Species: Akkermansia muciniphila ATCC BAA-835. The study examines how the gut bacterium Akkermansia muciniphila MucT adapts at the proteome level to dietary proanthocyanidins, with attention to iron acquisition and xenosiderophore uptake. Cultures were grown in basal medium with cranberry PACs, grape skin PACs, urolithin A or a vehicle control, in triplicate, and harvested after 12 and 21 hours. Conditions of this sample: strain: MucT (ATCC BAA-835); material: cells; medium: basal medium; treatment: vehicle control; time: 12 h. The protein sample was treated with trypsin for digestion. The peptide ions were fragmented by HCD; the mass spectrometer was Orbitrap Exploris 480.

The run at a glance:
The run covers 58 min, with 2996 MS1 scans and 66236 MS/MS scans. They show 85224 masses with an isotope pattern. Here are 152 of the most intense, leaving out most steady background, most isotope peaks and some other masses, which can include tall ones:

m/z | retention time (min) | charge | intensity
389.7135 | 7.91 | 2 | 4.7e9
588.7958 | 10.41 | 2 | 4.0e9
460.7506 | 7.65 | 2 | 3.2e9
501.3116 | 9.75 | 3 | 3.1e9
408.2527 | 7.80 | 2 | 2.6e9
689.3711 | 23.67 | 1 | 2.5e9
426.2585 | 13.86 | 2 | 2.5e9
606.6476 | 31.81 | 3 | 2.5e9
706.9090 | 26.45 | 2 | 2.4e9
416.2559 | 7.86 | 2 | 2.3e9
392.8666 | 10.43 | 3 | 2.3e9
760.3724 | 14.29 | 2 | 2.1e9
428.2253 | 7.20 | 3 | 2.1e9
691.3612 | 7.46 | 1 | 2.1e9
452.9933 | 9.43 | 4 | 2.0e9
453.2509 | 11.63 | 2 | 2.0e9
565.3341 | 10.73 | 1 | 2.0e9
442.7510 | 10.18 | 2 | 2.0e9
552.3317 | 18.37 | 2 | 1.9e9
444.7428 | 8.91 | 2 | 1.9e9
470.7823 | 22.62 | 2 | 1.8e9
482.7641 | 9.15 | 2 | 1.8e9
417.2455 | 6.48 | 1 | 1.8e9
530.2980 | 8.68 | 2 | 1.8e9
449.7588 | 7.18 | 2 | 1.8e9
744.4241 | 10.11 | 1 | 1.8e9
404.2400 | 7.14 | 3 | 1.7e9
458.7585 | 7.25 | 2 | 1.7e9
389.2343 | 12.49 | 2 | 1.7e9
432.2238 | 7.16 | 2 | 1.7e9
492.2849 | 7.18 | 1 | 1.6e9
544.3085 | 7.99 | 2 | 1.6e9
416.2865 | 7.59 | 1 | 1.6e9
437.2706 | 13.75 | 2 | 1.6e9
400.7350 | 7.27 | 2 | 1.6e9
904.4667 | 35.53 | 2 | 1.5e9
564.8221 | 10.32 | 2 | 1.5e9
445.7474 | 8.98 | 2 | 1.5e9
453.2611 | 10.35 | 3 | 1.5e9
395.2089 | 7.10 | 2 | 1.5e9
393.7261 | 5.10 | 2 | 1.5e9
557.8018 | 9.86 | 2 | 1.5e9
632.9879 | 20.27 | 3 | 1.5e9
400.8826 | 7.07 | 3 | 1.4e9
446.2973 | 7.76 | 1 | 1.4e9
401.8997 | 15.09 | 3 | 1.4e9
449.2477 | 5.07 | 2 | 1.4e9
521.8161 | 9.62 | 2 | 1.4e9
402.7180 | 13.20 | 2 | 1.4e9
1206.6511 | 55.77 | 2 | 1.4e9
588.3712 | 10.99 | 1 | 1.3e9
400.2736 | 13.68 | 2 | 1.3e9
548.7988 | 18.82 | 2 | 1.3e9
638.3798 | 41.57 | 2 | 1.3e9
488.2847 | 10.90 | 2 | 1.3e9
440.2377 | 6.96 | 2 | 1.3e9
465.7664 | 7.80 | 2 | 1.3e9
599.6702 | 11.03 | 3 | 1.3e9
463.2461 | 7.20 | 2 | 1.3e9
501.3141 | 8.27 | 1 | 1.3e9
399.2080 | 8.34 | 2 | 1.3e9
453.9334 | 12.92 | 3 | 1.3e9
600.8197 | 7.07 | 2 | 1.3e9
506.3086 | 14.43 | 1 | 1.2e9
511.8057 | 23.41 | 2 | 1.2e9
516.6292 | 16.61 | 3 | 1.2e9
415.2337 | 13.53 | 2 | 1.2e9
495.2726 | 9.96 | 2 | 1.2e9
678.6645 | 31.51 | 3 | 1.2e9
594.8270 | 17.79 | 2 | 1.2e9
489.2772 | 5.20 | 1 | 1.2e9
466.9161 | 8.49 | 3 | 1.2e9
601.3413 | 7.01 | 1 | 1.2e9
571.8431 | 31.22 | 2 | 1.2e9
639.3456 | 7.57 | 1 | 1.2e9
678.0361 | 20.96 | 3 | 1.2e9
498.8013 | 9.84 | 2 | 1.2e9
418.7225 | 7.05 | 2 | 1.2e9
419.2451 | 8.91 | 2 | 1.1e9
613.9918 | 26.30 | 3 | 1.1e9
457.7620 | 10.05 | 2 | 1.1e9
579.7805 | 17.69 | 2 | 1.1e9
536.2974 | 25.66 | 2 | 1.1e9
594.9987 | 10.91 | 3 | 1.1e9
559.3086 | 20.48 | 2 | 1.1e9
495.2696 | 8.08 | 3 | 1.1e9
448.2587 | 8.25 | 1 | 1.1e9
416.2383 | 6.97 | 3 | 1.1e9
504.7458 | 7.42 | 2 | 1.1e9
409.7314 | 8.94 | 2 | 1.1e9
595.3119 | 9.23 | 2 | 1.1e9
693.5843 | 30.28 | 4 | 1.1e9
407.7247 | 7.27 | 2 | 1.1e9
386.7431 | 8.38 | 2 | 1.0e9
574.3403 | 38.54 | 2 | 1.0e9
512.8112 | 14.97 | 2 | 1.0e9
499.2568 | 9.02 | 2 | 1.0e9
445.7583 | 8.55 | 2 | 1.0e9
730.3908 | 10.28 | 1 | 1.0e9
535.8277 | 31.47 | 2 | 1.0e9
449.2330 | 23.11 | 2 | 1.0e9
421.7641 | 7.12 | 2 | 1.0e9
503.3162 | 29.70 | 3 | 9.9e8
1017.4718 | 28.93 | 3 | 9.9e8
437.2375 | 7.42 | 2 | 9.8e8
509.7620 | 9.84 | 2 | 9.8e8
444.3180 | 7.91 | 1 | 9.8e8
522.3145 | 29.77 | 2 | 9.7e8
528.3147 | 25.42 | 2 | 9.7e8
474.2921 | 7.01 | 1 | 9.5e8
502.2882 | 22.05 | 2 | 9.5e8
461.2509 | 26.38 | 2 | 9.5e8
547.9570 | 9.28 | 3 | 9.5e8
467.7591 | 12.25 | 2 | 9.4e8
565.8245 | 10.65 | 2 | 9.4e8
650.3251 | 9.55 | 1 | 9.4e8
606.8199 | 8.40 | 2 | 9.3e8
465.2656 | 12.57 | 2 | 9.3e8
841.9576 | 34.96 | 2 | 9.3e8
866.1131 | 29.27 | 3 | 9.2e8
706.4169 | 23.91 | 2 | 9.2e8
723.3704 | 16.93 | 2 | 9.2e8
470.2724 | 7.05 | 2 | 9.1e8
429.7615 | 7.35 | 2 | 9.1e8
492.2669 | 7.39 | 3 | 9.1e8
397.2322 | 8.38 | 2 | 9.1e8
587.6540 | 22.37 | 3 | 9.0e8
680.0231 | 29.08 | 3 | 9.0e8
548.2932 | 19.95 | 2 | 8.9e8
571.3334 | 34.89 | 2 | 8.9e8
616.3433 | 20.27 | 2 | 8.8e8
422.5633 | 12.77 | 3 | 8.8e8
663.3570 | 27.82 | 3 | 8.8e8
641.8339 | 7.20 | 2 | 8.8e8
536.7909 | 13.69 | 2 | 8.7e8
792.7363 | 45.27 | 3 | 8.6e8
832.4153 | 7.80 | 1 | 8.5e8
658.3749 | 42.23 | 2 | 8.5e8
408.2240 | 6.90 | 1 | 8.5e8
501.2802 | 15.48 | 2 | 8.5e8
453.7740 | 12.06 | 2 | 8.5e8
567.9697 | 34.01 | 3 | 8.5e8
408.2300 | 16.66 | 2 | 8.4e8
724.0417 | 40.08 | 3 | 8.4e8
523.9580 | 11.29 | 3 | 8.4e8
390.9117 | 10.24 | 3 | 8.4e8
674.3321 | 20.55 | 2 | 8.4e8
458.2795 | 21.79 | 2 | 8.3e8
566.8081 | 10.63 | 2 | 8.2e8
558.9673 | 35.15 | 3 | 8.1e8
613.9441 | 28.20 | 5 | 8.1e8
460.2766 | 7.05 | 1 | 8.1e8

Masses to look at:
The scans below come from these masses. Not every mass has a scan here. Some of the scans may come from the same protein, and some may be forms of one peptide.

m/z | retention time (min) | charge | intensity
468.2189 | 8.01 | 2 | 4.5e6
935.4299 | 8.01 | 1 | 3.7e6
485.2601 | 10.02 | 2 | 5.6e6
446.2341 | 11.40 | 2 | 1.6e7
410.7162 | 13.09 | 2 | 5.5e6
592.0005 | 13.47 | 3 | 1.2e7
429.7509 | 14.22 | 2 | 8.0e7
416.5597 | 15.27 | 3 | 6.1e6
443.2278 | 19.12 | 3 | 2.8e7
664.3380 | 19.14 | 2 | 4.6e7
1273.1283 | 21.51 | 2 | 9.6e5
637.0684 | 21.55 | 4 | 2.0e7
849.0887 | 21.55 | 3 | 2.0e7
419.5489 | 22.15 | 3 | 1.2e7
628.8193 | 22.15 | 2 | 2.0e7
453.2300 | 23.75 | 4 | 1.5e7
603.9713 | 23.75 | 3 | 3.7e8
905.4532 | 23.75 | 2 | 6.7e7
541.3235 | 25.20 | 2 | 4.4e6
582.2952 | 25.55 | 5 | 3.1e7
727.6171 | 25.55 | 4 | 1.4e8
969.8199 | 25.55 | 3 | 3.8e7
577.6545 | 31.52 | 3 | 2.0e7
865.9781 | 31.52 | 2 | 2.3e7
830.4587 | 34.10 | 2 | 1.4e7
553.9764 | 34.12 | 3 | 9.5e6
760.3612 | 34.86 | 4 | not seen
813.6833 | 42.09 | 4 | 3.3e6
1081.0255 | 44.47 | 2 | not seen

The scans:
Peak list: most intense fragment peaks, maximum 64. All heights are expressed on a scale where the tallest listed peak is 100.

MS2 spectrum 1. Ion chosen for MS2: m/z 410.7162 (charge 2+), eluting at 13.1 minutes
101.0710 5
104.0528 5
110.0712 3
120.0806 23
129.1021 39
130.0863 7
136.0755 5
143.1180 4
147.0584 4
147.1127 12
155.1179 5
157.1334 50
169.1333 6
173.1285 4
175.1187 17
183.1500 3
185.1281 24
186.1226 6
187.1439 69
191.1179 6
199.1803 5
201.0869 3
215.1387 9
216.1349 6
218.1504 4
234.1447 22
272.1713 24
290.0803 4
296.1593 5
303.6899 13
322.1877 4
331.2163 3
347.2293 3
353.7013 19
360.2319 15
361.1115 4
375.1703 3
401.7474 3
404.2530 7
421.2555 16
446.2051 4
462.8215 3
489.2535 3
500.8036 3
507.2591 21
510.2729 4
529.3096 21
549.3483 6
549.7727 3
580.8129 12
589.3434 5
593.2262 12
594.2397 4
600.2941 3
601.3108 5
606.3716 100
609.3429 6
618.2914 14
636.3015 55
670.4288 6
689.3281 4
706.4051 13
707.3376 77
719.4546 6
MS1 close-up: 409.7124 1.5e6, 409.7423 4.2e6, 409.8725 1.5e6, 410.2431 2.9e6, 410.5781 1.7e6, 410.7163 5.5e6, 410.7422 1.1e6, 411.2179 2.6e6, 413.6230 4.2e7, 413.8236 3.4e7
Fragment annotation: 147.1127 (y1 +K), 234.1447 (y2 +S), 347.2293 (y3 +L), 404.2530 (y4 +G), 507.2591 (y5 +C), 636.3015 (y6 +E), 707.3376 (y7 +A), 185.1281 (b2 +LA), 129.1021 (y1-H2O), 130.0863 (y1-NH3), 216.1349 (y2-H2O), 489.2535 (y5-H2O), 618.2914 (y6-H2O), 689.3281 (y7-H2O), 296.1593 (b3-H2O), 157.1334 (a2), 290.0803 (ECG internal)
Rank 1: LAECGLSK
Match probability: 0.99
Source protein: Uncharacterized protein (Amuc_1100, B2UR41)
Probable co-eluting peptide: TLGKVFR (2+, m/z 410.76): 175.1187 (y1), 215.1387 (b2), 322.1877 (y2), 421.2555 (y3), 549.3483 (y4), 606.3716 (y5), 719.4546 (y6)

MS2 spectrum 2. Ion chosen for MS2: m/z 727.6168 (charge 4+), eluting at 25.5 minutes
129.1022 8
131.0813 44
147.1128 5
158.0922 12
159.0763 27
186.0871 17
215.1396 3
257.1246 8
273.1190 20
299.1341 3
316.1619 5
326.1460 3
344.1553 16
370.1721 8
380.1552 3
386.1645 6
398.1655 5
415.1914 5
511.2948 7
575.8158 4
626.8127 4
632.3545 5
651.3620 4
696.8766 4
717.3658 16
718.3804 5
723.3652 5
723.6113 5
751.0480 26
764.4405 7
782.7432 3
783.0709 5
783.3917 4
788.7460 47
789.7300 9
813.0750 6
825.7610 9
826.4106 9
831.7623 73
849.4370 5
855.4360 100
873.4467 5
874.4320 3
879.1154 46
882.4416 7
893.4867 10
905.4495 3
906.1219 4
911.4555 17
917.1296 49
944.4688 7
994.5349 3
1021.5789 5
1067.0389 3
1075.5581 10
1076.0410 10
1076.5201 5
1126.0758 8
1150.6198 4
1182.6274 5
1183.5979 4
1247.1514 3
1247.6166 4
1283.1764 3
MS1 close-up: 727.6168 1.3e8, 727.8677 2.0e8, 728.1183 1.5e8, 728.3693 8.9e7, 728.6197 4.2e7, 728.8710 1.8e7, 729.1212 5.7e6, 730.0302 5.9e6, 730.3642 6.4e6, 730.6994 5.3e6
Fragment annotation: 147.1128 (y1 +K), 651.3620 (y5), 764.4405 (y6 +L), 893.4867 (y7 +E), 1021.5789 (y8 +K), 511.2948 (y8^2+), 1150.6198 (y9 +E), 575.8158 (y9^2+), 632.3545 (y10^2+ +L), 696.8766 (y11^2+ +E), 905.4495 (y15^2+), 1075.5581 (y18^2+ +PSR), 717.3658 (y18^3+), 1126.0758 (y19^2+ +T), 751.0480 (y19^3+), 1182.6274 (y20^2+ +I), 788.7460 (y20^3+), 1247.1514 (y21^2+ +E), 831.7623 (y21^3+), 879.1154 (y23^3+ +AA), 917.1296 (y24^3+ +N), 159.0763 (b2 +SA), 273.1190 (b3 +N), 344.1553 (b4 +A), 415.1914 (b5 +A), 855.4360 (b9), 129.1022 (y1-H2O), 1067.0389 (y18-NH3^2+), 326.1460 (b4-H2O), 398.1655 (b5-NH3), 131.0813 (a2), 316.1619 (a4), 723.3652 (precursor-NH3^4+), 158.0922 (AN-CO internal), 186.0871 (AN internal), 215.1396 (IT internal), 257.1246 (ANA internal), 386.1645 (NAAE internal), 723.6113 (precursor-NH3^4+ iso1)
Rank 1: SANAAEITPSRSSNEELEKELNRYAK
Match probability: 0.99
Source protein: Uncharacterized protein (Amuc_1100, B2UR41)

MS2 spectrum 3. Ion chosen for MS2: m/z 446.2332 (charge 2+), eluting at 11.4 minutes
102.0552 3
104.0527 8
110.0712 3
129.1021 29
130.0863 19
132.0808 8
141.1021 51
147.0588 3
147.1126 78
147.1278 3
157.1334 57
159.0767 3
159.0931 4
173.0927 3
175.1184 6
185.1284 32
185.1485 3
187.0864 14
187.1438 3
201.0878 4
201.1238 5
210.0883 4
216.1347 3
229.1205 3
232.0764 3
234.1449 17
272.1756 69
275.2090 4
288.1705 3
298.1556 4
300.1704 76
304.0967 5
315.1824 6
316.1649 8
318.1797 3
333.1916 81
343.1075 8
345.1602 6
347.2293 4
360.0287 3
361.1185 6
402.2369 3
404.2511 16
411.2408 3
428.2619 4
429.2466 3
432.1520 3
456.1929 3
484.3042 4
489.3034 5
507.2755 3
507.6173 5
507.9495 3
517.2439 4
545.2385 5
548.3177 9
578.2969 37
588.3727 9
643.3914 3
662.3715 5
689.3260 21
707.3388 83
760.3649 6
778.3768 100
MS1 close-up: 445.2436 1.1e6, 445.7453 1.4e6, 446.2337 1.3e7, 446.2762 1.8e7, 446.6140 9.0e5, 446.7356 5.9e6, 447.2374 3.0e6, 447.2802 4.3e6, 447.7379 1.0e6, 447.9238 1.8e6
Against scan 1, this peptide measures about 71.03 Da heavier. The peaks in common include that scan's b2, y1, y2, y3 and y4. Moved by the same mass: scan 1's y5 to 578.2969, y6 to 707.3388, y7 to 778.3768.
Fragment annotation: 147.1126 (y1 +K), 234.1449 (y2 +S), 347.2293 (y3 +L), 404.2511 (y4 +G), 578.2969 (y5 +C(+71.04)), 707.3388 (y6 +E), 778.3768 (y7 +A), 185.1284 (b2 +LA), 545.2385 (b5 +EC(+71.04)G), 129.1021 (y1-H2O), 130.0863 (y1-NH3), 216.1347 (y2-H2O), 689.3260 (y6-H2O), 760.3649 (y7-H2O), 157.1334 (a2), 517.2439 (a5), 173.0927 (AE-CO internal), 201.0878 (AE internal), 201.1238 (LS internal), 232.0764 (C(+71.04)G internal), 304.0967 (EC(+71.04) internal), 343.1075 (EC(+71.04)G-H2O internal), 345.1602 (C(+71.04)GL internal), 361.1185 (EC(+71.04)G internal), 432.1520 (AEC(+71.04)G internal), 102.0552 (E immonium)
Rank 1: LAEC(+71.04)GLSK
Match probability: 0.90
Source protein: Uncharacterized protein (Amuc_1100, B2UR41)

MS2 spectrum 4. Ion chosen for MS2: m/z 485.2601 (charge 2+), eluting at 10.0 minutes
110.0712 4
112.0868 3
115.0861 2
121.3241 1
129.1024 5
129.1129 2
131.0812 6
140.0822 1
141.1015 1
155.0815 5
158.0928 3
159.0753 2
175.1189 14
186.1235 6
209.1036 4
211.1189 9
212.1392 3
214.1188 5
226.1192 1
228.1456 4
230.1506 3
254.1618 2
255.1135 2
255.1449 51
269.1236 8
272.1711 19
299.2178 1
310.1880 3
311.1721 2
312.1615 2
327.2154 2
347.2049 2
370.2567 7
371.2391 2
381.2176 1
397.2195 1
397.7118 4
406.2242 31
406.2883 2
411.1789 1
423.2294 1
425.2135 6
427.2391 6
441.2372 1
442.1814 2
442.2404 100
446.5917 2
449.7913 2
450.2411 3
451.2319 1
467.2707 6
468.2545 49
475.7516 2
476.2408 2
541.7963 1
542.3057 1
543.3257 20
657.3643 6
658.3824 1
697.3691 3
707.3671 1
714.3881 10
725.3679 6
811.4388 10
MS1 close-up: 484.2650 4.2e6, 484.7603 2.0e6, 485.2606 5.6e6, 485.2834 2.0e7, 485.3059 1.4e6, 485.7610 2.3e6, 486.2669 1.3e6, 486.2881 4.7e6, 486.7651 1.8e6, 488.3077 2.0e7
Fragment annotation: 175.1189 (y1 +R), 347.2049 (y3 +TA), 543.3257 (y5 +PV), 272.1711 (y5^2+), 657.3643 (y6 +N), 714.3881 (y7 +G), 811.4388 (y8 +P), 406.2242 (y8^2+), 159.0753 (b2 +SA), 158.0928 (y1-NH3), 228.1456 (y2-H2O), 697.3691 (y7-NH3), 397.2195 (y8-H2O^2+), 397.7118 (y8-NH3^2+), 131.0812 (a2), 226.1192 (APG internal), 269.1236 (PGN internal), 311.1721 (NPV internal), 112.0868 (R-NH3 immonium), 129.1129 (R immonium)
Rank 1: SAPGNPVTAR
Match probability: 0.99
Source protein: Alpha-2-macroglobulin domain protein (Amuc_1565, B2ULJ9)

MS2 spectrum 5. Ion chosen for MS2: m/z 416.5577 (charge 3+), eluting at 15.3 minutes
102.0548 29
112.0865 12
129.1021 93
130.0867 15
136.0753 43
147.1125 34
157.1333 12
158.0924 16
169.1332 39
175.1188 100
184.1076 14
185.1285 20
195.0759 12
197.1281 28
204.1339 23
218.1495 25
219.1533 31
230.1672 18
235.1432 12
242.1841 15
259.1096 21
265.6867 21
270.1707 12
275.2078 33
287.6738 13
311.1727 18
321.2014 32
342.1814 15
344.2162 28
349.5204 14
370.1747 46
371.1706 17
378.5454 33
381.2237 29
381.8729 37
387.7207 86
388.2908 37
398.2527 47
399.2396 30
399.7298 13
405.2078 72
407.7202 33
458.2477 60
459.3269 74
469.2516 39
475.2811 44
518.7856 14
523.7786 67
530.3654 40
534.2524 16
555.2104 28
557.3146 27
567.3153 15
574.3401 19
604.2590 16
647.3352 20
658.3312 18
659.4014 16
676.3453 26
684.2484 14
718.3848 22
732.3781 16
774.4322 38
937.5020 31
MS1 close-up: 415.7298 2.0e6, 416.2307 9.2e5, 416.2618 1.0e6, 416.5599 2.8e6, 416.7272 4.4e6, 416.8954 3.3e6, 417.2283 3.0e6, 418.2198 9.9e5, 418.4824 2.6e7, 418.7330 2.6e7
Fragment annotation: 147.1125 (y1 +K), 275.2078 (y2 +K), 388.2908 (y3 +L), 459.3269 (y4 +A), 230.1672 (y4^2+), 530.3654 (y5 +A), 265.6867 (y5^2+), 659.4014 (y6 +E), 774.4322 (y7 +D), 387.7207 (y7^2+), 937.5020 (y8 +Y), 469.2516 (y8^2+), 518.7856 (y9^2+ +V), 567.3153 (y10^2+ +P), 378.5454 (y10^3+), 311.1727 (b3 +NPV), 129.1021 (y1-H2O), 130.0867 (y1-NH3), 321.2014 (y6-H2O^2+), 195.0759 (b2-NH3), 184.1076 (a2), 604.2590 (PVYDE internal), 102.0548 (E immonium), 136.0753 (Y immonium)
Rank 1: NPVYDEAALKK
Match probability: 0.90
Source protein: Alpha-2-macroglobulin domain protein (Amuc_1565, B2ULJ9)

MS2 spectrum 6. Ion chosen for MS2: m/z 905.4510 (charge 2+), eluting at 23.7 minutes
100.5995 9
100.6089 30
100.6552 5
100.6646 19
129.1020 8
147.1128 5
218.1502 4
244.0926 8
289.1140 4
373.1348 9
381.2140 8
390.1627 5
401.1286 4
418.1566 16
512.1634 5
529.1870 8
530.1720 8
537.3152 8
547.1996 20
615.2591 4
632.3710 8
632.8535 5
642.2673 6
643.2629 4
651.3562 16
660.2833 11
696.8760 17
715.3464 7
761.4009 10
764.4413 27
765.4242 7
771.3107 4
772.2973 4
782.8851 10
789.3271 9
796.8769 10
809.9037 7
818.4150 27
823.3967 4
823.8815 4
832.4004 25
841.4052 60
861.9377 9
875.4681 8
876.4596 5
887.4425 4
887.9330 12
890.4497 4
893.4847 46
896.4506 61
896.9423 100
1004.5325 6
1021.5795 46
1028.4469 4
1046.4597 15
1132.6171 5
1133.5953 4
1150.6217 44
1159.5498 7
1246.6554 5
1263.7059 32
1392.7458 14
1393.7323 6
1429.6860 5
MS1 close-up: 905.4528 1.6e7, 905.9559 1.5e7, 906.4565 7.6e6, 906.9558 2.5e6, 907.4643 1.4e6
Compared with scan 2, the neutral mass is about 1097.55 Da lighter. Shared peaks include scan 2's y1, y5, y6, y7, y8, y9 and y11^2+.
Fragment annotation: 147.1128 (y1 +K), 218.1502 (y2 +A), 381.2140 (y3 +Y), 537.3152 (y4 +R), 651.3562 (y5 +N), 764.4413 (y6 +L), 893.4847 (y7 +E), 1021.5795 (y8 +K), 1150.6217 (y9 +E), 1263.7059 (y10 +L), 1392.7458 (y11 +E), 696.8760 (y11^2+), 761.4009 (y12^2+ +E), 818.4150 (y13^2+ +N), 861.9377 (y14^2+ +S), 289.1140 (b3 +SSN), 418.1566 (b4 +E), 547.1996 (b5 +E), 660.2833 (b6 +L), 789.3271 (b7 +E), 1046.4597 (b9 +KE), 1159.5498 (b10 +L), 1429.6860 (b12 +NR), 715.3464 (b12^2+), 796.8769 (b13^2+ +Y), 832.4004 (b14^2+ +A), 129.1020 (y1-H2O), 875.4681 (y7-H2O), 876.4596 (y7-NH3), 1132.6171 (y9-H2O), 1133.5953 (y9-NH3), 809.9037 (y13-NH3^2+), 401.1286 (b4-NH3), 529.1870 (b5-H2O), 530.1720 (b5-NH3), 642.2673 (b6-H2O), 643.2629 (b6-NH3), 771.3107 (b7-H2O), 772.2973 (b7-NH3), 1028.4469 (b9-H2O), 823.3967 (b14-H2O^2+), 823.8815 (b14-NH3^2+), 390.1627 (a4), 896.4506 (precursor-H2O^2+), 896.9423 (precursor-NH3^2+), 244.0926 (NE internal), 373.1348 (NEE internal)
Rank 1: SSNEELEKELNRYAK
Match probability: 0.99
Source protein: Uncharacterized protein (Amuc_1100, B2UR41)

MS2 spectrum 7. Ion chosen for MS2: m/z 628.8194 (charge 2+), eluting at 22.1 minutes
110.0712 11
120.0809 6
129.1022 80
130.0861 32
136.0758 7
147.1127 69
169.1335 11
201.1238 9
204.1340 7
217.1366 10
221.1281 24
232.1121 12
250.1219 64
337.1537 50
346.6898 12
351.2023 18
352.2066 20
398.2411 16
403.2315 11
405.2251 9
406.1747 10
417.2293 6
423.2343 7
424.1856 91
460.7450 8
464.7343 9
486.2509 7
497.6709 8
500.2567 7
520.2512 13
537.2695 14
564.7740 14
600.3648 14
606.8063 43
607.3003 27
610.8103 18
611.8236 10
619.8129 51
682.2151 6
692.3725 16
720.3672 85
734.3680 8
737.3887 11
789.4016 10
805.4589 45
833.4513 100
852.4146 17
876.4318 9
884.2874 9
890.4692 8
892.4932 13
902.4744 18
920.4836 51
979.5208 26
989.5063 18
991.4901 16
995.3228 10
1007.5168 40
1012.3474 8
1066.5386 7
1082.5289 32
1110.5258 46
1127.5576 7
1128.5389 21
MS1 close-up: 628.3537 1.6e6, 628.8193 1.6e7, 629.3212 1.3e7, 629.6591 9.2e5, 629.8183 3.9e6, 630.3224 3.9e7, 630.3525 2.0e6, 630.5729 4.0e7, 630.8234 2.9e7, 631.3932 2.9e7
Fragment annotation: 147.1127 (y1 +K), 250.1219 (y2 +C), 337.1537 (y3 +S), 424.1856 (y4 +S), 537.2695 (y5 +I), 737.3887 (y7 +SL), 852.4146 (y8 +D), 405.2251 (b3 +TFR), 520.2512 (b4 +D), 720.3672 (b6 +SL), 833.4513 (b7 +I), 417.2293 (b7^2+), 920.4836 (b8 +S), 460.7450 (b8^2+), 1007.5168 (b9 +S), 1110.5258 (b10 +C), 129.1022 (y1-H2O), 130.0861 (y1-NH3), 232.1121 (y2-H2O), 406.1747 (y4-H2O), 991.4901 (y9-NH3), 902.4744 (b8-H2O), 989.5063 (b9-H2O), 221.1281 (a2), 692.3725 (a6), 805.4589 (a7), 892.4932 (a8), 979.5208 (a9), 1082.5289 (a10), 619.8129 (precursor-H2O^2+), 201.1238 (SL internal), 120.0809 (F immonium)
Rank 1: TFRDSLISSCK
Match probability: 0.99
Source protein: Uncharacterized protein (Amuc_1100, B2UR41)

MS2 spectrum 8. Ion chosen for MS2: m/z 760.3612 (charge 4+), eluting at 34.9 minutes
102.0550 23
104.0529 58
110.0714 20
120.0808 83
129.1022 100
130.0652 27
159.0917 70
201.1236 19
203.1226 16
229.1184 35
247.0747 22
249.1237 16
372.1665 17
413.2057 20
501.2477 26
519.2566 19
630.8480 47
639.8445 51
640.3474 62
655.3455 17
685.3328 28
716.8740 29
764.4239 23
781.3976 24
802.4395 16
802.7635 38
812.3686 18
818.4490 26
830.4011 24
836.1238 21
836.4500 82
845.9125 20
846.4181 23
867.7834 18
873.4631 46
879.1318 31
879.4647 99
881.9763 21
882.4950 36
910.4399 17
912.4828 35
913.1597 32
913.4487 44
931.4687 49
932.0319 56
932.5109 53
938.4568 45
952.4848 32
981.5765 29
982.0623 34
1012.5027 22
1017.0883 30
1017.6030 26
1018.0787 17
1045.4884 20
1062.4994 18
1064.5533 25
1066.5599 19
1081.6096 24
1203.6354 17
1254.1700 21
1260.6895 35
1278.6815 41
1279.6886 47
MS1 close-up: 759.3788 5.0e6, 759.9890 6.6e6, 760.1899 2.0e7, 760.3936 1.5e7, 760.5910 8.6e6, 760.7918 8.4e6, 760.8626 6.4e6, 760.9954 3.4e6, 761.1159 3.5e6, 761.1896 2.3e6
Fragment annotation: 1260.6895 (y12), 630.8480 (y12^2+), 716.8740 (y14^2+ +GD), 781.3976 (y15^2+ +E), 845.9125 (y16^2+ +E), 938.4568 (y19^2+ +GGA), 129.1022 (y1-H2O), 812.3686 (b8-H2O), 102.0550 (E immonium), 104.0529 (M immonium), 110.0714 (H immonium), 120.0808 (F immonium), 159.0917 (W immonium), 846.4181 (y16^2+ iso1)
Rank 1: QLSNGSWGWFGGAEEGDPVMTAHVAHGLK
Match probability: 0.60
Source protein: Alpha-2-macroglobulin domain protein (Amuc_1565, B2ULJ9), if the peptide is right
Probable co-eluting peptide: EFKNPSLDMVETDEEAVVKDLKPTKNGQTYTIR (5+, m/z 759.99): 519.2566 (b4), 952.4848 (y8), 1062.4994 (b9), 1278.6815 (y11)

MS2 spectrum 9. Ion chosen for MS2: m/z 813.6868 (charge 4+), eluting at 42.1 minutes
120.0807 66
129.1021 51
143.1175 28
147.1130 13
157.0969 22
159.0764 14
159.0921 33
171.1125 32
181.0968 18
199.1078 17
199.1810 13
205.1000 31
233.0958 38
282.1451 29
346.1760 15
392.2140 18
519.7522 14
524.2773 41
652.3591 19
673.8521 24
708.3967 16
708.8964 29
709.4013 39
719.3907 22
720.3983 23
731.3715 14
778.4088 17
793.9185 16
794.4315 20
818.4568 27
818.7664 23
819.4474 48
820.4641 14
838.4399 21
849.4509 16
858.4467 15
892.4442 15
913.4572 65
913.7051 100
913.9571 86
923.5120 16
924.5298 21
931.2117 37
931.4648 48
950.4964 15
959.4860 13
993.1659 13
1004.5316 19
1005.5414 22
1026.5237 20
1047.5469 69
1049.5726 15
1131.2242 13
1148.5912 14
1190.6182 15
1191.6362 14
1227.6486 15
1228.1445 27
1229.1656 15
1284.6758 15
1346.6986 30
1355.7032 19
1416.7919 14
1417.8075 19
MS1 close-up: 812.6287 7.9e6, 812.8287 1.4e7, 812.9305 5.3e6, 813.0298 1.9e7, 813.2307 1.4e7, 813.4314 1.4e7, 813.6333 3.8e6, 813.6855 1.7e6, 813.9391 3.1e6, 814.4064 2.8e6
Fragment annotation: 147.1130 (y1 +K), 778.4088 (y6), 849.4509 (y7 +A), 950.4964 (y8 +T), 1047.5469 (y9 +P), 524.2773 (y9^2+), 1148.5912 (y10 +T), 1346.6986 (y12 +PT), 673.8521 (y12^2+), 171.1125 (b2 +AV), 892.4442 (b9), 129.1021 (y1-H2O), 838.4399 (b17-H2O^2+), 143.1175 (a2), 120.0807 (F immonium)
Rank 1: AVGSLETAYKPFLASSALVPTTPTAFQNELK
Match probability: 0.90
Source protein: Uncharacterized protein (Amuc_1100, B2UR41)

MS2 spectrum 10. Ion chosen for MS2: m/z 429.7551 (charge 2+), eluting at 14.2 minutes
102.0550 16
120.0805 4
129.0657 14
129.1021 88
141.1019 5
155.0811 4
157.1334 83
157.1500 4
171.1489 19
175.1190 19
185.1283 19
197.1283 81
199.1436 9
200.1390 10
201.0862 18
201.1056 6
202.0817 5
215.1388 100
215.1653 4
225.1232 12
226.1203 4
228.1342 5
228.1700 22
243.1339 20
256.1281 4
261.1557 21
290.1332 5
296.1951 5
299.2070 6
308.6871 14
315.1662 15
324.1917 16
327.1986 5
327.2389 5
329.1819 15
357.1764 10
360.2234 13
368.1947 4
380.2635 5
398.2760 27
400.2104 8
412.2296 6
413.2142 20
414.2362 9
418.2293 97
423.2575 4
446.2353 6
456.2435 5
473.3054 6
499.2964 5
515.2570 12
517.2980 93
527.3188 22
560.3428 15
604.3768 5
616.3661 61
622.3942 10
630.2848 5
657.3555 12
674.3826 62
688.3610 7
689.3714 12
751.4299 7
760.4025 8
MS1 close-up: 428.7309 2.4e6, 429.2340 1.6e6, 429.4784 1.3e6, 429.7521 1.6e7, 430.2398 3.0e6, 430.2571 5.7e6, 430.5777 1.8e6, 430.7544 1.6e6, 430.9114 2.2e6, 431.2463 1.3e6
Fragment annotation: 261.1557 (y2 +NK), 360.2234 (y3 +V), 473.3054 (y4 +L), 560.3428 (y5 +S), 674.3826 (y6 +N), 185.1283 (b2 +AI), 129.1021 (y1-H2O), 657.3555 (y6-NH3), 329.1819 (y6-NH3^2+), 368.1947 (b4-H2O), 157.1334 (a2), 315.1662 (INS internal), 414.2362 (NSLV internal)
Rank 1: AINSLVNK
Match probability: 0.95
Source protein: Uncharacterized protein (Amuc_1100, B2UR41)

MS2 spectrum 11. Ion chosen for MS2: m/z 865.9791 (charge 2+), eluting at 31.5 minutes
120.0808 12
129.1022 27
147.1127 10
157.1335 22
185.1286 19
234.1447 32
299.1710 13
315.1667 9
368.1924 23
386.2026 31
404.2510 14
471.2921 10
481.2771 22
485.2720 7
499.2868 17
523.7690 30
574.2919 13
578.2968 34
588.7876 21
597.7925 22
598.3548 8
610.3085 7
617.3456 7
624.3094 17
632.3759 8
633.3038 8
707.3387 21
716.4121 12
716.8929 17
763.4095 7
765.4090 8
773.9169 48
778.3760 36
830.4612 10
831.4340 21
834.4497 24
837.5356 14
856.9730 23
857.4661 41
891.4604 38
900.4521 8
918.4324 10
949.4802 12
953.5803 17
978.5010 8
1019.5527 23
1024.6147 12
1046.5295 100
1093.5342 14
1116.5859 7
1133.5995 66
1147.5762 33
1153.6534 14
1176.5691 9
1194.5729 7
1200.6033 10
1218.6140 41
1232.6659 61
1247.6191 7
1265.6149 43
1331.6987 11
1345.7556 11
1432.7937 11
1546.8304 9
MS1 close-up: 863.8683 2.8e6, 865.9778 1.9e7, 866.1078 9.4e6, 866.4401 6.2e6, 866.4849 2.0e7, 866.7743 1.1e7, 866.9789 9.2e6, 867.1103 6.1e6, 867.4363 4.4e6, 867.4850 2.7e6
Relative to scan 3, the neutral mass is about 839.49 Da heavier. Recurring here: scan 3's y1, y2, y4, y5, y6 and y7. Shifted by that mass: scan 3's b2 to 1024.6147 (b10 here).
Fragment annotation: 147.1127 (y1 +K), 234.1447 (y2 +S), 404.2510 (y4 +GL), 578.2968 (y5 +C(+71.04)), 707.3387 (y6 +E), 778.3760 (y7 +A), 891.4604 (y8 +L), 1019.5527 (y9 +K), 1133.5995 (y10 +N), 1232.6659 (y11 +V), 1345.7556 (y12 +L), 1432.7937 (y13 +S), 716.8929 (y13^2+), 1546.8304 (y14 +N), 773.9169 (y14^2+), 830.4612 (y15^2+ +I), 185.1286 (b2 +AI), 299.1710 (b3 +N), 386.2026 (b4 +S), 499.2868 (b5 +L), 598.3548 (b6 +V), 953.5803 (b9 +NKL), 1024.6147 (b10 +A), 1153.6534 (b11 +E), 129.1022 (y1-H2O), 765.4090 (y14-NH3^2+), 368.1924 (b4-H2O), 481.2771 (b5-H2O), 157.1335 (a2), 471.2921 (a5), 856.9730 (precursor-H2O^2+), 857.4661 (precursor-NH3^2+), 315.1667 (INS internal)
Rank 1: AINSLVNKLAEC(+71.04)GLSK
Match probability: 0.90
Source protein: Uncharacterized protein (Amuc_1100, B2UR41)

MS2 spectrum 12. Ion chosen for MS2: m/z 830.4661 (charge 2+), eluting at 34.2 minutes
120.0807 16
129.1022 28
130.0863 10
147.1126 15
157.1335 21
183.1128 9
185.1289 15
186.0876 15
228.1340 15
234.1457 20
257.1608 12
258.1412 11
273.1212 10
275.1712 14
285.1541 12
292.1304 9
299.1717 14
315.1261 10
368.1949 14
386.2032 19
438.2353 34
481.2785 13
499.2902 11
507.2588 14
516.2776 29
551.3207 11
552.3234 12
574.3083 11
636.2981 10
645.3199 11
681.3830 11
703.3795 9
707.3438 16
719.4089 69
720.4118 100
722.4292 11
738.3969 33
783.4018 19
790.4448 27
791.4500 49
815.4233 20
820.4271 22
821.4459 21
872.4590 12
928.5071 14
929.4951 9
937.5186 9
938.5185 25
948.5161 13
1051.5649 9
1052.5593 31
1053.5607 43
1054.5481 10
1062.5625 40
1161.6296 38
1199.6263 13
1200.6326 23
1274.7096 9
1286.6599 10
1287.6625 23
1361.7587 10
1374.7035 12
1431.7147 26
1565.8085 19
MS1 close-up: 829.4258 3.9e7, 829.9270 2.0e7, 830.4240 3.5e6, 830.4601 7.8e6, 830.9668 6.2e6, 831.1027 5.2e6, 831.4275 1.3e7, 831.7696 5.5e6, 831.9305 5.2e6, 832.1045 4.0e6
Relative to scan 11, this peptide measures about 71.03 Da lighter. The peaks in common include scan 11's b2, b3, b4, b5, y1 and y2. Moved by the same mass: scan 11's y5 to 507.2588, y6 to 636.2981, y7 to 707.3438, y8 to 820.4271, y9 to 948.5161.
Fragment annotation: 147.1126 (y1 +K), 234.1457 (y2 +S), 507.2588 (y5 +CGL), 636.2981 (y6 +E), 707.3438 (y7 +A), 820.4271 (y8 +L), 948.5161 (y9 +K), 1062.5625 (y10 +N), 1161.6296 (y11 +V), 1274.7096 (y12 +L), 1361.7587 (y13 +S), 681.3830 (y13^2+), 738.3969 (y14^2+ +N), 185.1289 (b2 +AI), 299.1717 (b3 +N), 386.2032 (b4 +S), 499.2902 (b5 +L), 129.1022 (y1-H2O), 130.0863 (y1-NH3), 368.1949 (b4-H2O), 481.2785 (b5-H2O), 157.1335 (a2), 821.4459 (precursor-H2O^2+)
Rank 1: AINSLVNKLAECGLSK
Match probability: 0.90
Source protein: Uncharacterized protein (Amuc_1100, B2UR41)
Probable co-eluting peptide: GAVGSSFNFAPALYQK (2+, m/z 828.92): 228.1340 (b3), 275.1712 (y2), 285.1541 (b4), 438.2353 (y3), 551.3207 (y4), 719.4089 (y6), 790.4448 (y7), 937.5186 (y8), 1051.5649 (y9)

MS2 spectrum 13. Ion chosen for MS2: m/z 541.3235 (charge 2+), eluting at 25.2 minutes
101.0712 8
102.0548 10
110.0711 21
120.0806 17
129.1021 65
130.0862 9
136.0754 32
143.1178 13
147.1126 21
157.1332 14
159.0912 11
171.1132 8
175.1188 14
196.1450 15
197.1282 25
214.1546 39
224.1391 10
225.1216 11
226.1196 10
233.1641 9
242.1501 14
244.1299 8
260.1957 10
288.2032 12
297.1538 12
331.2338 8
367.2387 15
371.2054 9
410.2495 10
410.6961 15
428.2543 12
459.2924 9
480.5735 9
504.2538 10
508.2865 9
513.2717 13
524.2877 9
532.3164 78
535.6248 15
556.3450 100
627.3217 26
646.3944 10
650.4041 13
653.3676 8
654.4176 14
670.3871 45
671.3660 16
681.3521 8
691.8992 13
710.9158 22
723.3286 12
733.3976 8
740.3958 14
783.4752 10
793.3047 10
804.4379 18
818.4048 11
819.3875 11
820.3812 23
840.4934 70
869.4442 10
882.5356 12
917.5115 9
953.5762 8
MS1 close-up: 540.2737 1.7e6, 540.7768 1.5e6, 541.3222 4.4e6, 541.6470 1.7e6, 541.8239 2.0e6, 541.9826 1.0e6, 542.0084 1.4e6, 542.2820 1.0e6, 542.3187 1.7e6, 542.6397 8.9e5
Fragment annotation: 147.1126 (y1 +K), 260.1957 (y2 +L), 331.2338 (y3 +A), 459.2924 (y5 +GA), 556.3450 (y6 +P), 670.3871 (y7 +N), 783.4752 (y8 +L), 840.4934 (y9 +G), 953.5762 (y10 +L), 242.1501 (b2 +QL), 129.1021 (y1-H2O), 130.0862 (y1-NH3), 653.3676 (y7-NH3), 224.1391 (b2-H2O), 225.1216 (b2-NH3), 508.2865 (b5-H2O), 733.3976 (b8-H2O), 804.4379 (b9-H2O), 917.5115 (b10-H2O), 101.0712 (a1), 214.1546 (a2), 532.3164 (precursor-H2O^2+), 143.1178 (LG-CO internal), 171.1132 (LG internal), 226.1196 (PGA internal), 297.1538 (PGAA internal)
Rank 1: QLGLNPGAALK
Match probability: 0.99
Source protein: Alpha-2-macroglobulin domain protein (Amuc_1565, B2ULJ9)
Probable co-eluting peptide: LADKIIVELNAAHSK (3+, m/z 541.31): 371.2054 (y3), 627.3217 (y6), 654.4176 (b6), 869.4442 (y8)

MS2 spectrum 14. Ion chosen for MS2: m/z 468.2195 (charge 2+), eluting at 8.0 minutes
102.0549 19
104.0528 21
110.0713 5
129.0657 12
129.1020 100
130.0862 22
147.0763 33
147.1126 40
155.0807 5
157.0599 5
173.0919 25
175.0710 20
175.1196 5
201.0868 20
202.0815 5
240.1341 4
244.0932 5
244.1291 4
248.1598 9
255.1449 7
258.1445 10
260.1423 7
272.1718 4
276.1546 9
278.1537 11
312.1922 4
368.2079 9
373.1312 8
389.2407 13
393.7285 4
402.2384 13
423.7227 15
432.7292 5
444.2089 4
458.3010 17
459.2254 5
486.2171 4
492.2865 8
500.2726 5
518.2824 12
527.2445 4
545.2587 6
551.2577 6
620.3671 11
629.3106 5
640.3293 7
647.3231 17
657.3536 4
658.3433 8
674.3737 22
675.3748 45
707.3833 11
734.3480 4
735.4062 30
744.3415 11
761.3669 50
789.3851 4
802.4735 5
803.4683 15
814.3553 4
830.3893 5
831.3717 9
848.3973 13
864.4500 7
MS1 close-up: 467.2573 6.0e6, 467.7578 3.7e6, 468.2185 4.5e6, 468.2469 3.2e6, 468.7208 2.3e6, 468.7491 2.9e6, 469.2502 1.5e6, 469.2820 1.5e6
Relative to scan 6, the neutral mass is about 874.46 Da lighter. Recurring here: that scan's y1. Moved by the same mass: scan 6's y9 to 276.1546 (y2 here), y10 to 389.2407 (y3 here), y11 to 518.2824 (y4 here).
Fragment annotation: 147.1126 (y1 +K), 276.1546 (y2 +E), 389.2407 (y3 +L), 518.2824 (y4 +E), 647.3231 (y5 +E), 761.3669 (y6 +N), 848.3973 (y7 +S), 175.0710 (b2 +SS), 129.1020 (y1-H2O), 130.0862 (y1-NH3), 258.1445 (y2-H2O), 500.2726 (y4-H2O), 629.3106 (y5-H2O), 744.3415 (y6-NH3), 830.3893 (y7-H2O), 831.3717 (y7-NH3), 157.0599 (b2-H2O), 147.0763 (a2), 486.2171 (NEEL internal), 102.0549 (E immonium)
Rank 1: SSNEELEK
Match probability: 0.99
Source protein: Uncharacterized protein (Amuc_1100, B2UR41)
Probable co-eluting peptide: AEDKTIMK (2+, m/z 468.25): 201.0868 (b2), 278.1537 (y2), 444.2089 (b4), 492.2865 (y4), 545.2587 (b5), 658.3433 (b6), 735.4062 (y6), 789.3851 (b7), 864.4500 (y7)

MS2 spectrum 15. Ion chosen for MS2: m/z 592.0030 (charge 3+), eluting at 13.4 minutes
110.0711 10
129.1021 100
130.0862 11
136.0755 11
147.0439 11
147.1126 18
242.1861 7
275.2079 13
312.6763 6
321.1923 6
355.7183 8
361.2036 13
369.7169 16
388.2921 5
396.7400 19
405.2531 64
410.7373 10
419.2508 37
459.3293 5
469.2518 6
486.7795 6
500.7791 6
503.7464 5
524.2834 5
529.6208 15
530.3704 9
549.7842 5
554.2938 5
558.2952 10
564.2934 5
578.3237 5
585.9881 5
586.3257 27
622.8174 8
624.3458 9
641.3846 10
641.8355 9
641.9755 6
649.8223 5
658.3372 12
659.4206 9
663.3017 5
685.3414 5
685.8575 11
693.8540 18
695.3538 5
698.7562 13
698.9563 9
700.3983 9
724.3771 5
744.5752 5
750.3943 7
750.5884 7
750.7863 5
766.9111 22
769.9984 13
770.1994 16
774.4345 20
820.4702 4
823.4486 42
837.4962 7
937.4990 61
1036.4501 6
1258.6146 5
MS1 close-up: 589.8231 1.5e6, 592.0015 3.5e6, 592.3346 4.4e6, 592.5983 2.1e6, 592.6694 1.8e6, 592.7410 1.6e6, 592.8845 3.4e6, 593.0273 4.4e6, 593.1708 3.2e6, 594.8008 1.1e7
Against scan 5, the neutral mass is about 526.34 Da heavier. Shared peaks include scan 5's y1, y2, y3, y4, y5, y7, y8 and y8^2+. Shifted by that mass: that scan's b3 to 837.4962 (b7 here).
Fragment annotation: 147.1126 (y1 +K), 275.2079 (y2 +K), 388.2921 (y3 +L), 459.3293 (y4 +A), 530.3704 (y5 +A), 774.4345 (y7 +DE), 937.4990 (y8 +Y), 469.2518 (y8^2+), 766.9111 (y13^2+), 823.4486 (y14^2+ +L), 242.1861 (b2 +KL), 321.1923 (b5^2+ +ERN), 369.7169 (b6^2+ +P), 837.4962 (b7 +V), 419.2508 (b7^2+), 500.7791 (b8^2+ +Y), 558.2952 (b9^2+ +D), 622.8174 (b10^2+ +E), 658.3372 (b11^2+ +A), 693.8540 (b12^2+ +A), 750.3943 (b13^2+ +L), 129.1021 (y1-H2O), 130.0862 (y1-NH3), 312.6763 (b5-NH3^2+), 361.2036 (b6-NH3^2+), 820.4702 (b7-NH3), 410.7373 (b7-NH3^2+), 549.7842 (b9-NH3^2+), 649.8223 (b11-NH3^2+), 685.3414 (b12-NH3^2+), 586.3257 (precursor-NH3^3+), 136.0755 (Y immonium)
Rank 1: KLERNPVYDEAALKK
Match probability: 0.99
Source protein: Alpha-2-macroglobulin domain protein (Amuc_1565, B2ULJ9)

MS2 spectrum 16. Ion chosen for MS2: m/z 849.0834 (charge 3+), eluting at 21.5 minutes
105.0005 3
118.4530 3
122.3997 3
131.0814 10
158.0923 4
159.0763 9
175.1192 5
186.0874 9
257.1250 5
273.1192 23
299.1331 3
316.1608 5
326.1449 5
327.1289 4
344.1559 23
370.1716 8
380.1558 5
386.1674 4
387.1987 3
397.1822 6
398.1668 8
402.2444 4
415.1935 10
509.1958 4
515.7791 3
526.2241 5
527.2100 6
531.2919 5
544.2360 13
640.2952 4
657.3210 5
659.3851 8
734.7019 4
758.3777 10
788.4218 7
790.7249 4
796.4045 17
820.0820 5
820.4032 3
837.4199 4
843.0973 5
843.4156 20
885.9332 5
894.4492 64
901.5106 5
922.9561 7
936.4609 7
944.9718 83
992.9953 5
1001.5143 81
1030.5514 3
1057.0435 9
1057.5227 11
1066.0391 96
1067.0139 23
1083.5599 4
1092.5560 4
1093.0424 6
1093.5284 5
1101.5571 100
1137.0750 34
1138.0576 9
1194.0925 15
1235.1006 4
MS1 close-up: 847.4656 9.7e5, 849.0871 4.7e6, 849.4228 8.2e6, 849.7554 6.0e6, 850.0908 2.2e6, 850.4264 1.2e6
Relative to scan 2, this peptide measures about 362.21 Da lighter. Shared peaks include scan 2's b2, b3, b4 and b5. Moved by the same mass, divided by the ion's charge: that scan's y8 to 659.3851 (y5 here), y9 to 788.4218 (y6 here), y11^2+ to 515.7791 (y8^2+ here), y18^2+ to 894.4492 (y15^2+ here), y19^2+ to 944.9718 (y16^2+ here).
Fragment annotation: 175.1192 (y1 +R), 402.2444 (y3 +LN), 531.2919 (y4 +E), 659.3851 (y5 +K), 788.4218 (y6 +E), 901.5106 (y7 +L), 1030.5514 (y8 +E), 515.7791 (y8^2+), 894.4492 (y15^2+), 944.9718 (y16^2+ +T), 1001.5143 (y17^2+ +I), 1066.0391 (y18^2+ +E), 1101.5571 (y19^2+ +A), 1137.0750 (y20^2+ +A), 1194.0925 (y21^2+ +N), 820.0820 (y22^3+ +A), 159.0763 (b2 +SA), 273.1192 (b3 +N), 344.1559 (b4 +A), 415.1935 (b5 +A), 544.2360 (b6 +E), 657.3210 (b7 +I), 158.0923 (y1-NH3), 885.9332 (y15-NH3^2+), 936.4609 (y16-NH3^2+), 992.9953 (y17-NH3^2+), 1057.5227 (y18-NH3^2+), 1092.5560 (y19-H2O^2+), 1093.0424 (y19-NH3^2+), 326.1449 (b4-H2O), 327.1289 (b4-NH3), 397.1822 (b5-H2O), 398.1668 (b5-NH3), 526.2241 (b6-H2O), 527.2100 (b6-NH3), 640.2952 (b7-NH3), 131.0814 (a2), 316.1608 (a4), 387.1987 (a5), 843.4156 (precursor-NH3^3+), 186.0874 (AN internal), 257.1250 (ANA internal), 386.1674 (NAAE internal)
Rank 1: SANAAEITPSRSSNEELEKELNR
Match probability: 0.90
Source protein: Uncharacterized protein (Amuc_1100, B2UR41)

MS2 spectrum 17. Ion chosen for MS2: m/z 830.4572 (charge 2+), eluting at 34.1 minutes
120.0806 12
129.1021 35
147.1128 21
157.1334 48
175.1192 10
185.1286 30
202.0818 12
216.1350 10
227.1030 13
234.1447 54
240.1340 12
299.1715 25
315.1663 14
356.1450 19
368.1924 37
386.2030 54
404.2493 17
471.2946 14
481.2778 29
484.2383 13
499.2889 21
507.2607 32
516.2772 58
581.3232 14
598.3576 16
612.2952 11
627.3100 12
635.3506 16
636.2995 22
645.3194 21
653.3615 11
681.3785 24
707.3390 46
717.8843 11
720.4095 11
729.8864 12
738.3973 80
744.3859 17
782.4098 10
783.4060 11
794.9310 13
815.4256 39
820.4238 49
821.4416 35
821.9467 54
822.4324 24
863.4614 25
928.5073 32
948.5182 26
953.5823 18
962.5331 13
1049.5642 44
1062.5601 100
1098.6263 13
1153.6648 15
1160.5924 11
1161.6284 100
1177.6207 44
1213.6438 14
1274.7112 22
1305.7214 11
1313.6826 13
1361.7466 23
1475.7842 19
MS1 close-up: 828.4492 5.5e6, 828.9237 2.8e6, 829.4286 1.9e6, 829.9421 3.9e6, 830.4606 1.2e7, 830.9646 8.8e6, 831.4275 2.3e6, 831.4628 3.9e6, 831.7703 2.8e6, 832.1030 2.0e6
The same precursor as scan 12 and at about the same time. Recurring here: scan 12's y8, y9, y10, y11, y12, y13, y13^2+ and y14^2+.
Fragment annotation: 147.1128 (y1 +K), 234.1447 (y2 +S), 404.2493 (y4 +GL), 507.2607 (y5 +C), 636.2995 (y6 +E), 707.3390 (y7 +A), 820.4238 (y8 +L), 948.5182 (y9 +K), 1062.5601 (y10 +N), 1161.6284 (y11 +V), 581.3232 (y11^2+), 1274.7112 (y12 +L), 1361.7466 (y13 +S), 681.3785 (y13^2+), 1475.7842 (y14 +N), 738.3973 (y14^2+), 794.9310 (y15^2+ +I), 185.1286 (b2 +AI), 299.1715 (b3 +N), 386.2030 (b4 +S), 499.2889 (b5 +L), 598.3576 (b6 +V), 953.5823 (b9 +NKL), 1153.6648 (b11 +AE), 1313.6826 (b13 +CG), 129.1021 (y1-H2O), 216.1350 (y2-H2O), 729.8864 (y14-NH3^2+), 368.1924 (b4-H2O), 481.2778 (b5-H2O), 157.1334 (a2), 471.2946 (a5), 821.9467 (precursor-NH3^2+), 202.0818 (NS internal), 315.1663 (INS internal)
Rank 1: AINSLVNKLAECGLSK
Match probability: 0.99
Source protein: Uncharacterized protein (Amuc_1100, B2UR41)
Probable co-eluting peptide: FGIGADGLIAVEPSQGK (2+, m/z 829.94): 516.2772 (y5), 645.3194 (y6), 744.3859 (y7), 815.4256 (y8), 928.5073 (y9), 1213.6438 (y12)

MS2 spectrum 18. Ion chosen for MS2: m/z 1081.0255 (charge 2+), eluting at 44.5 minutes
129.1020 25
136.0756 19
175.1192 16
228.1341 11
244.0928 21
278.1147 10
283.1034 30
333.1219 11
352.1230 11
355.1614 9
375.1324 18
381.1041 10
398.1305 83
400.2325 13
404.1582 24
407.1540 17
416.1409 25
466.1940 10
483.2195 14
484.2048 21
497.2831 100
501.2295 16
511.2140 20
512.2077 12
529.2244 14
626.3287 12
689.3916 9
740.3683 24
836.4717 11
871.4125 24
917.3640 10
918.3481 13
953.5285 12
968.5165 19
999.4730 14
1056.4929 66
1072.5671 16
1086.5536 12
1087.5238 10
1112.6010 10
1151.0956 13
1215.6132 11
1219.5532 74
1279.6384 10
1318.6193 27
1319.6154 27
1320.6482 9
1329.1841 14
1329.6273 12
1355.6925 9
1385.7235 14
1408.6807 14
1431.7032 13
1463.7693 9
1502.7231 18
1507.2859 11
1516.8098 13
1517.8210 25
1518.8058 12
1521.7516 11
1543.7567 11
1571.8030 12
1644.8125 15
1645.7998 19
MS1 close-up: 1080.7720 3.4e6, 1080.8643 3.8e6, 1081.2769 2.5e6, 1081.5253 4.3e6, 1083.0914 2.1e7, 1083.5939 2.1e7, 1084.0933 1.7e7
Fragment annotation: 175.1192 (y1 +R), 689.3916 (y6), 1112.6010 (y9 +YLF), 1355.6925 (y11 +QD), 1543.7567 (y13 +GM), 1644.8125 (y14 +T), 333.1219 (b3 +AM(+15.99)N), 404.1582 (b4 +A), 136.0756 (Y immonium)
Rank 1: AM(+15.99)NAITGMQDYLFTVNSIR
Match probability: 0.90
Source protein: Uncharacterized protein (Amuc_1100, B2UR41)
Probable co-eluting peptide: EGNDLYNEMIESGVINLEKPEESKVALVYGQMNEPPGAR (4+, m/z 1080.78): 400.2325 (y4), 416.1409 (b4), 497.2831 (y5), 529.2244 (b5), 626.3287 (y6), 740.3683 (y7), 871.4125 (y8), 1056.4929 (y10), 1219.5532 (y11), 1318.6193 (y12), 1431.7032 (y13)

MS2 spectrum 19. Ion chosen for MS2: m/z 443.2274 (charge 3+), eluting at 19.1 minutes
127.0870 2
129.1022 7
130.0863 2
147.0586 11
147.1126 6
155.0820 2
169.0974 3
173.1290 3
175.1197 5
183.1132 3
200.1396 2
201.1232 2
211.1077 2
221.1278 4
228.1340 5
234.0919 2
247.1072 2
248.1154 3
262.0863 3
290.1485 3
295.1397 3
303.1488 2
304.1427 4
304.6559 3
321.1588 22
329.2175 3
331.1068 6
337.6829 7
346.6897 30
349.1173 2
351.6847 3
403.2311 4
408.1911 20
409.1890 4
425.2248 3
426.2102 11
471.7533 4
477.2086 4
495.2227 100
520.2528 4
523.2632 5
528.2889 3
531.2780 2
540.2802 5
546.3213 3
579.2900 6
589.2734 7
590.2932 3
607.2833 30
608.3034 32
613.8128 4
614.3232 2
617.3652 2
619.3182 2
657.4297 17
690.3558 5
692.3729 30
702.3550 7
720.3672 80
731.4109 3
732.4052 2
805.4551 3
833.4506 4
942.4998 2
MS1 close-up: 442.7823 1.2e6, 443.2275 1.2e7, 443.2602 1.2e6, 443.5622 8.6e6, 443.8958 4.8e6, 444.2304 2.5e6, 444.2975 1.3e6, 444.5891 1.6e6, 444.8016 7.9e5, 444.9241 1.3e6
Compared with scan 7, the neutral mass is about 71.04 Da heavier. Recurring here: scan 7's b4, b6, b7 and y1. Shifted by that mass: scan 7's y2 to 321.1588, y3 to 408.1911, y4 to 495.2227, y5 to 608.3034.
Fragment annotation: 147.1126 (y1 +K), 321.1588 (y2 +C(+71.04)), 408.1911 (y3 +S), 495.2227 (y4 +S), 248.1154 (y4^2+), 608.3034 (y5 +I), 304.6559 (y5^2+), 540.2802 (y9^2+), 613.8128 (y10^2+ +F), 520.2528 (b4), 607.2833 (b5 +S), 304.1427 (b5^2+), 720.3672 (b6 +L), 833.4506 (b7 +I), 129.1022 (y1-H2O), 130.0863 (y1-NH3), 303.1488 (y2-H2O), 477.2086 (y4-H2O), 590.2932 (y5-H2O), 531.2780 (y9-H2O^2+), 589.2734 (b5-H2O), 295.1397 (b5-H2O^2+), 702.3550 (b6-H2O), 351.6847 (b6-H2O^2+), 221.1278 (a2), 579.2900 (a5), 692.3729 (a6), 805.4551 (a7), 173.1290 (SL-CO internal), 183.1132 (SL-H2O internal), 201.1232 (SL internal), 234.0919 (SC(+71.04)-CO internal), 262.0863 (SC(+71.04) internal), 331.1068 (SSC(+71.04)-H2O internal), 349.1173 (SSC(+71.04) internal)
Rank 1: TFRDSLISSC(+71.04)K
Match probability: 0.90
Source protein: Uncharacterized protein (Amuc_1100, B2UR41)

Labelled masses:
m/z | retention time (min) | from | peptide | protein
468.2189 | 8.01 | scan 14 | SSNEELEK | Uncharacterized protein (B2UR41)
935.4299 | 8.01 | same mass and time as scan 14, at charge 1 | SSNEELEK | Uncharacterized protein (B2UR41)
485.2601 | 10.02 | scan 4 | SAPGNPVTAR | Alpha-2-macroglobulin domain protein (B2ULJ9)
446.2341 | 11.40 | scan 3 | LAEC(+71.04)GLSK | Uncharacterized protein (B2UR41)
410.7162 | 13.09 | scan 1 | LAECGLSK | Uncharacterized protein (B2UR41)
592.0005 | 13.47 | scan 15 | KLERNPVYDEAALKK | Alpha-2-macroglobulin domain protein (B2ULJ9)
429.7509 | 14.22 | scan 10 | AINSLVNK | Uncharacterized protein (B2UR41)
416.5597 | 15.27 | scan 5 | NPVYDEAALKK | Alpha-2-macroglobulin domain protein (B2ULJ9)
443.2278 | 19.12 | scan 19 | TFRDSLISSC(+71.04)K | Uncharacterized protein (B2UR41)
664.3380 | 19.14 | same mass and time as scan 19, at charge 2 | TFRDSLISSC(+71.04)K | Uncharacterized protein (B2UR41)
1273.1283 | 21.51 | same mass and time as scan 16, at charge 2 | SANAAEITPSRSSNEELEKELNR | Uncharacterized protein (B2UR41)
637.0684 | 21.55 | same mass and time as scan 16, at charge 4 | SANAAEITPSRSSNEELEKELNR | Uncharacterized protein (B2UR41)
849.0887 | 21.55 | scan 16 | SANAAEITPSRSSNEELEKELNR | Uncharacterized protein (B2UR41)
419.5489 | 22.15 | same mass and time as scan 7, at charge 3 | TFRDSLISSCK | Uncharacterized protein (B2UR41)
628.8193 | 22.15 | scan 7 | TFRDSLISSCK | Uncharacterized protein (B2UR41)
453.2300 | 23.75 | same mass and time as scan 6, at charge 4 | SSNEELEKELNRYAK | Uncharacterized protein (B2UR41)
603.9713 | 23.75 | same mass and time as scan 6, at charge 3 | SSNEELEKELNRYAK | Uncharacterized protein (B2UR41)
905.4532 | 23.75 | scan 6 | SSNEELEKELNRYAK | Uncharacterized protein (B2UR41)
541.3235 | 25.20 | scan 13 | QLGLNPGAALK | Alpha-2-macroglobulin domain protein (B2ULJ9)
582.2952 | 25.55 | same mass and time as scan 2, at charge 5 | SANAAEITPSRSSNEELEKELNRYAK | Uncharacterized protein (B2UR41)
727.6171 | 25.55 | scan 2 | SANAAEITPSRSSNEELEKELNRYAK | Uncharacterized protein (B2UR41)
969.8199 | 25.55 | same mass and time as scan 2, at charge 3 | SANAAEITPSRSSNEELEKELNRYAK | Uncharacterized protein (B2UR41)
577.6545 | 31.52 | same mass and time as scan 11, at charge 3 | AINSLVNKLAEC(+71.04)GLSK | Uncharacterized protein (B2UR41)
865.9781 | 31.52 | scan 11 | AINSLVNKLAEC(+71.04)GLSK | Uncharacterized protein (B2UR41)
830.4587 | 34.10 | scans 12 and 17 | AINSLVNKLAECGLSK | Uncharacterized protein (B2UR41)
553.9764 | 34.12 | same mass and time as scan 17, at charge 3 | AINSLVNKLAECGLSK | Uncharacterized protein (B2UR41)
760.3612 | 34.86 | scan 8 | QLSNGSWGWFGGAEEGDPVMTAHVAHGLK (uncertain) | Alpha-2-macroglobulin domain protein (B2ULJ9), if the peptide is right
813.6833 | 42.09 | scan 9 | AVGSLETAYKPFLASSALVPTTPTAFQNELK | Uncharacterized protein (B2UR41)
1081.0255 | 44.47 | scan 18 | AM(+15.99)NAITGMQDYLFTVNSIR | Uncharacterized protein (B2UR41)

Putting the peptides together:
- Scans 1, 2, 3, 6, 7, 9, 10, 11, 12, 14, 16, 17, 18 and 19: 10 peptides of Uncharacterized protein (Amuc_1100, B2UR41). These scans cover residues 52-119, 156-171 and 219-237 of its 317 residues.
- Scans 4, 5, 13 and 15: 4 peptides of Alpha-2-macroglobulin domain protein (Amuc_1565, B2ULJ9). These scans cover residues 1576-1586, 1608-1622 and 1830-1839 of its 2125 residues. Scan 8 may belong here too.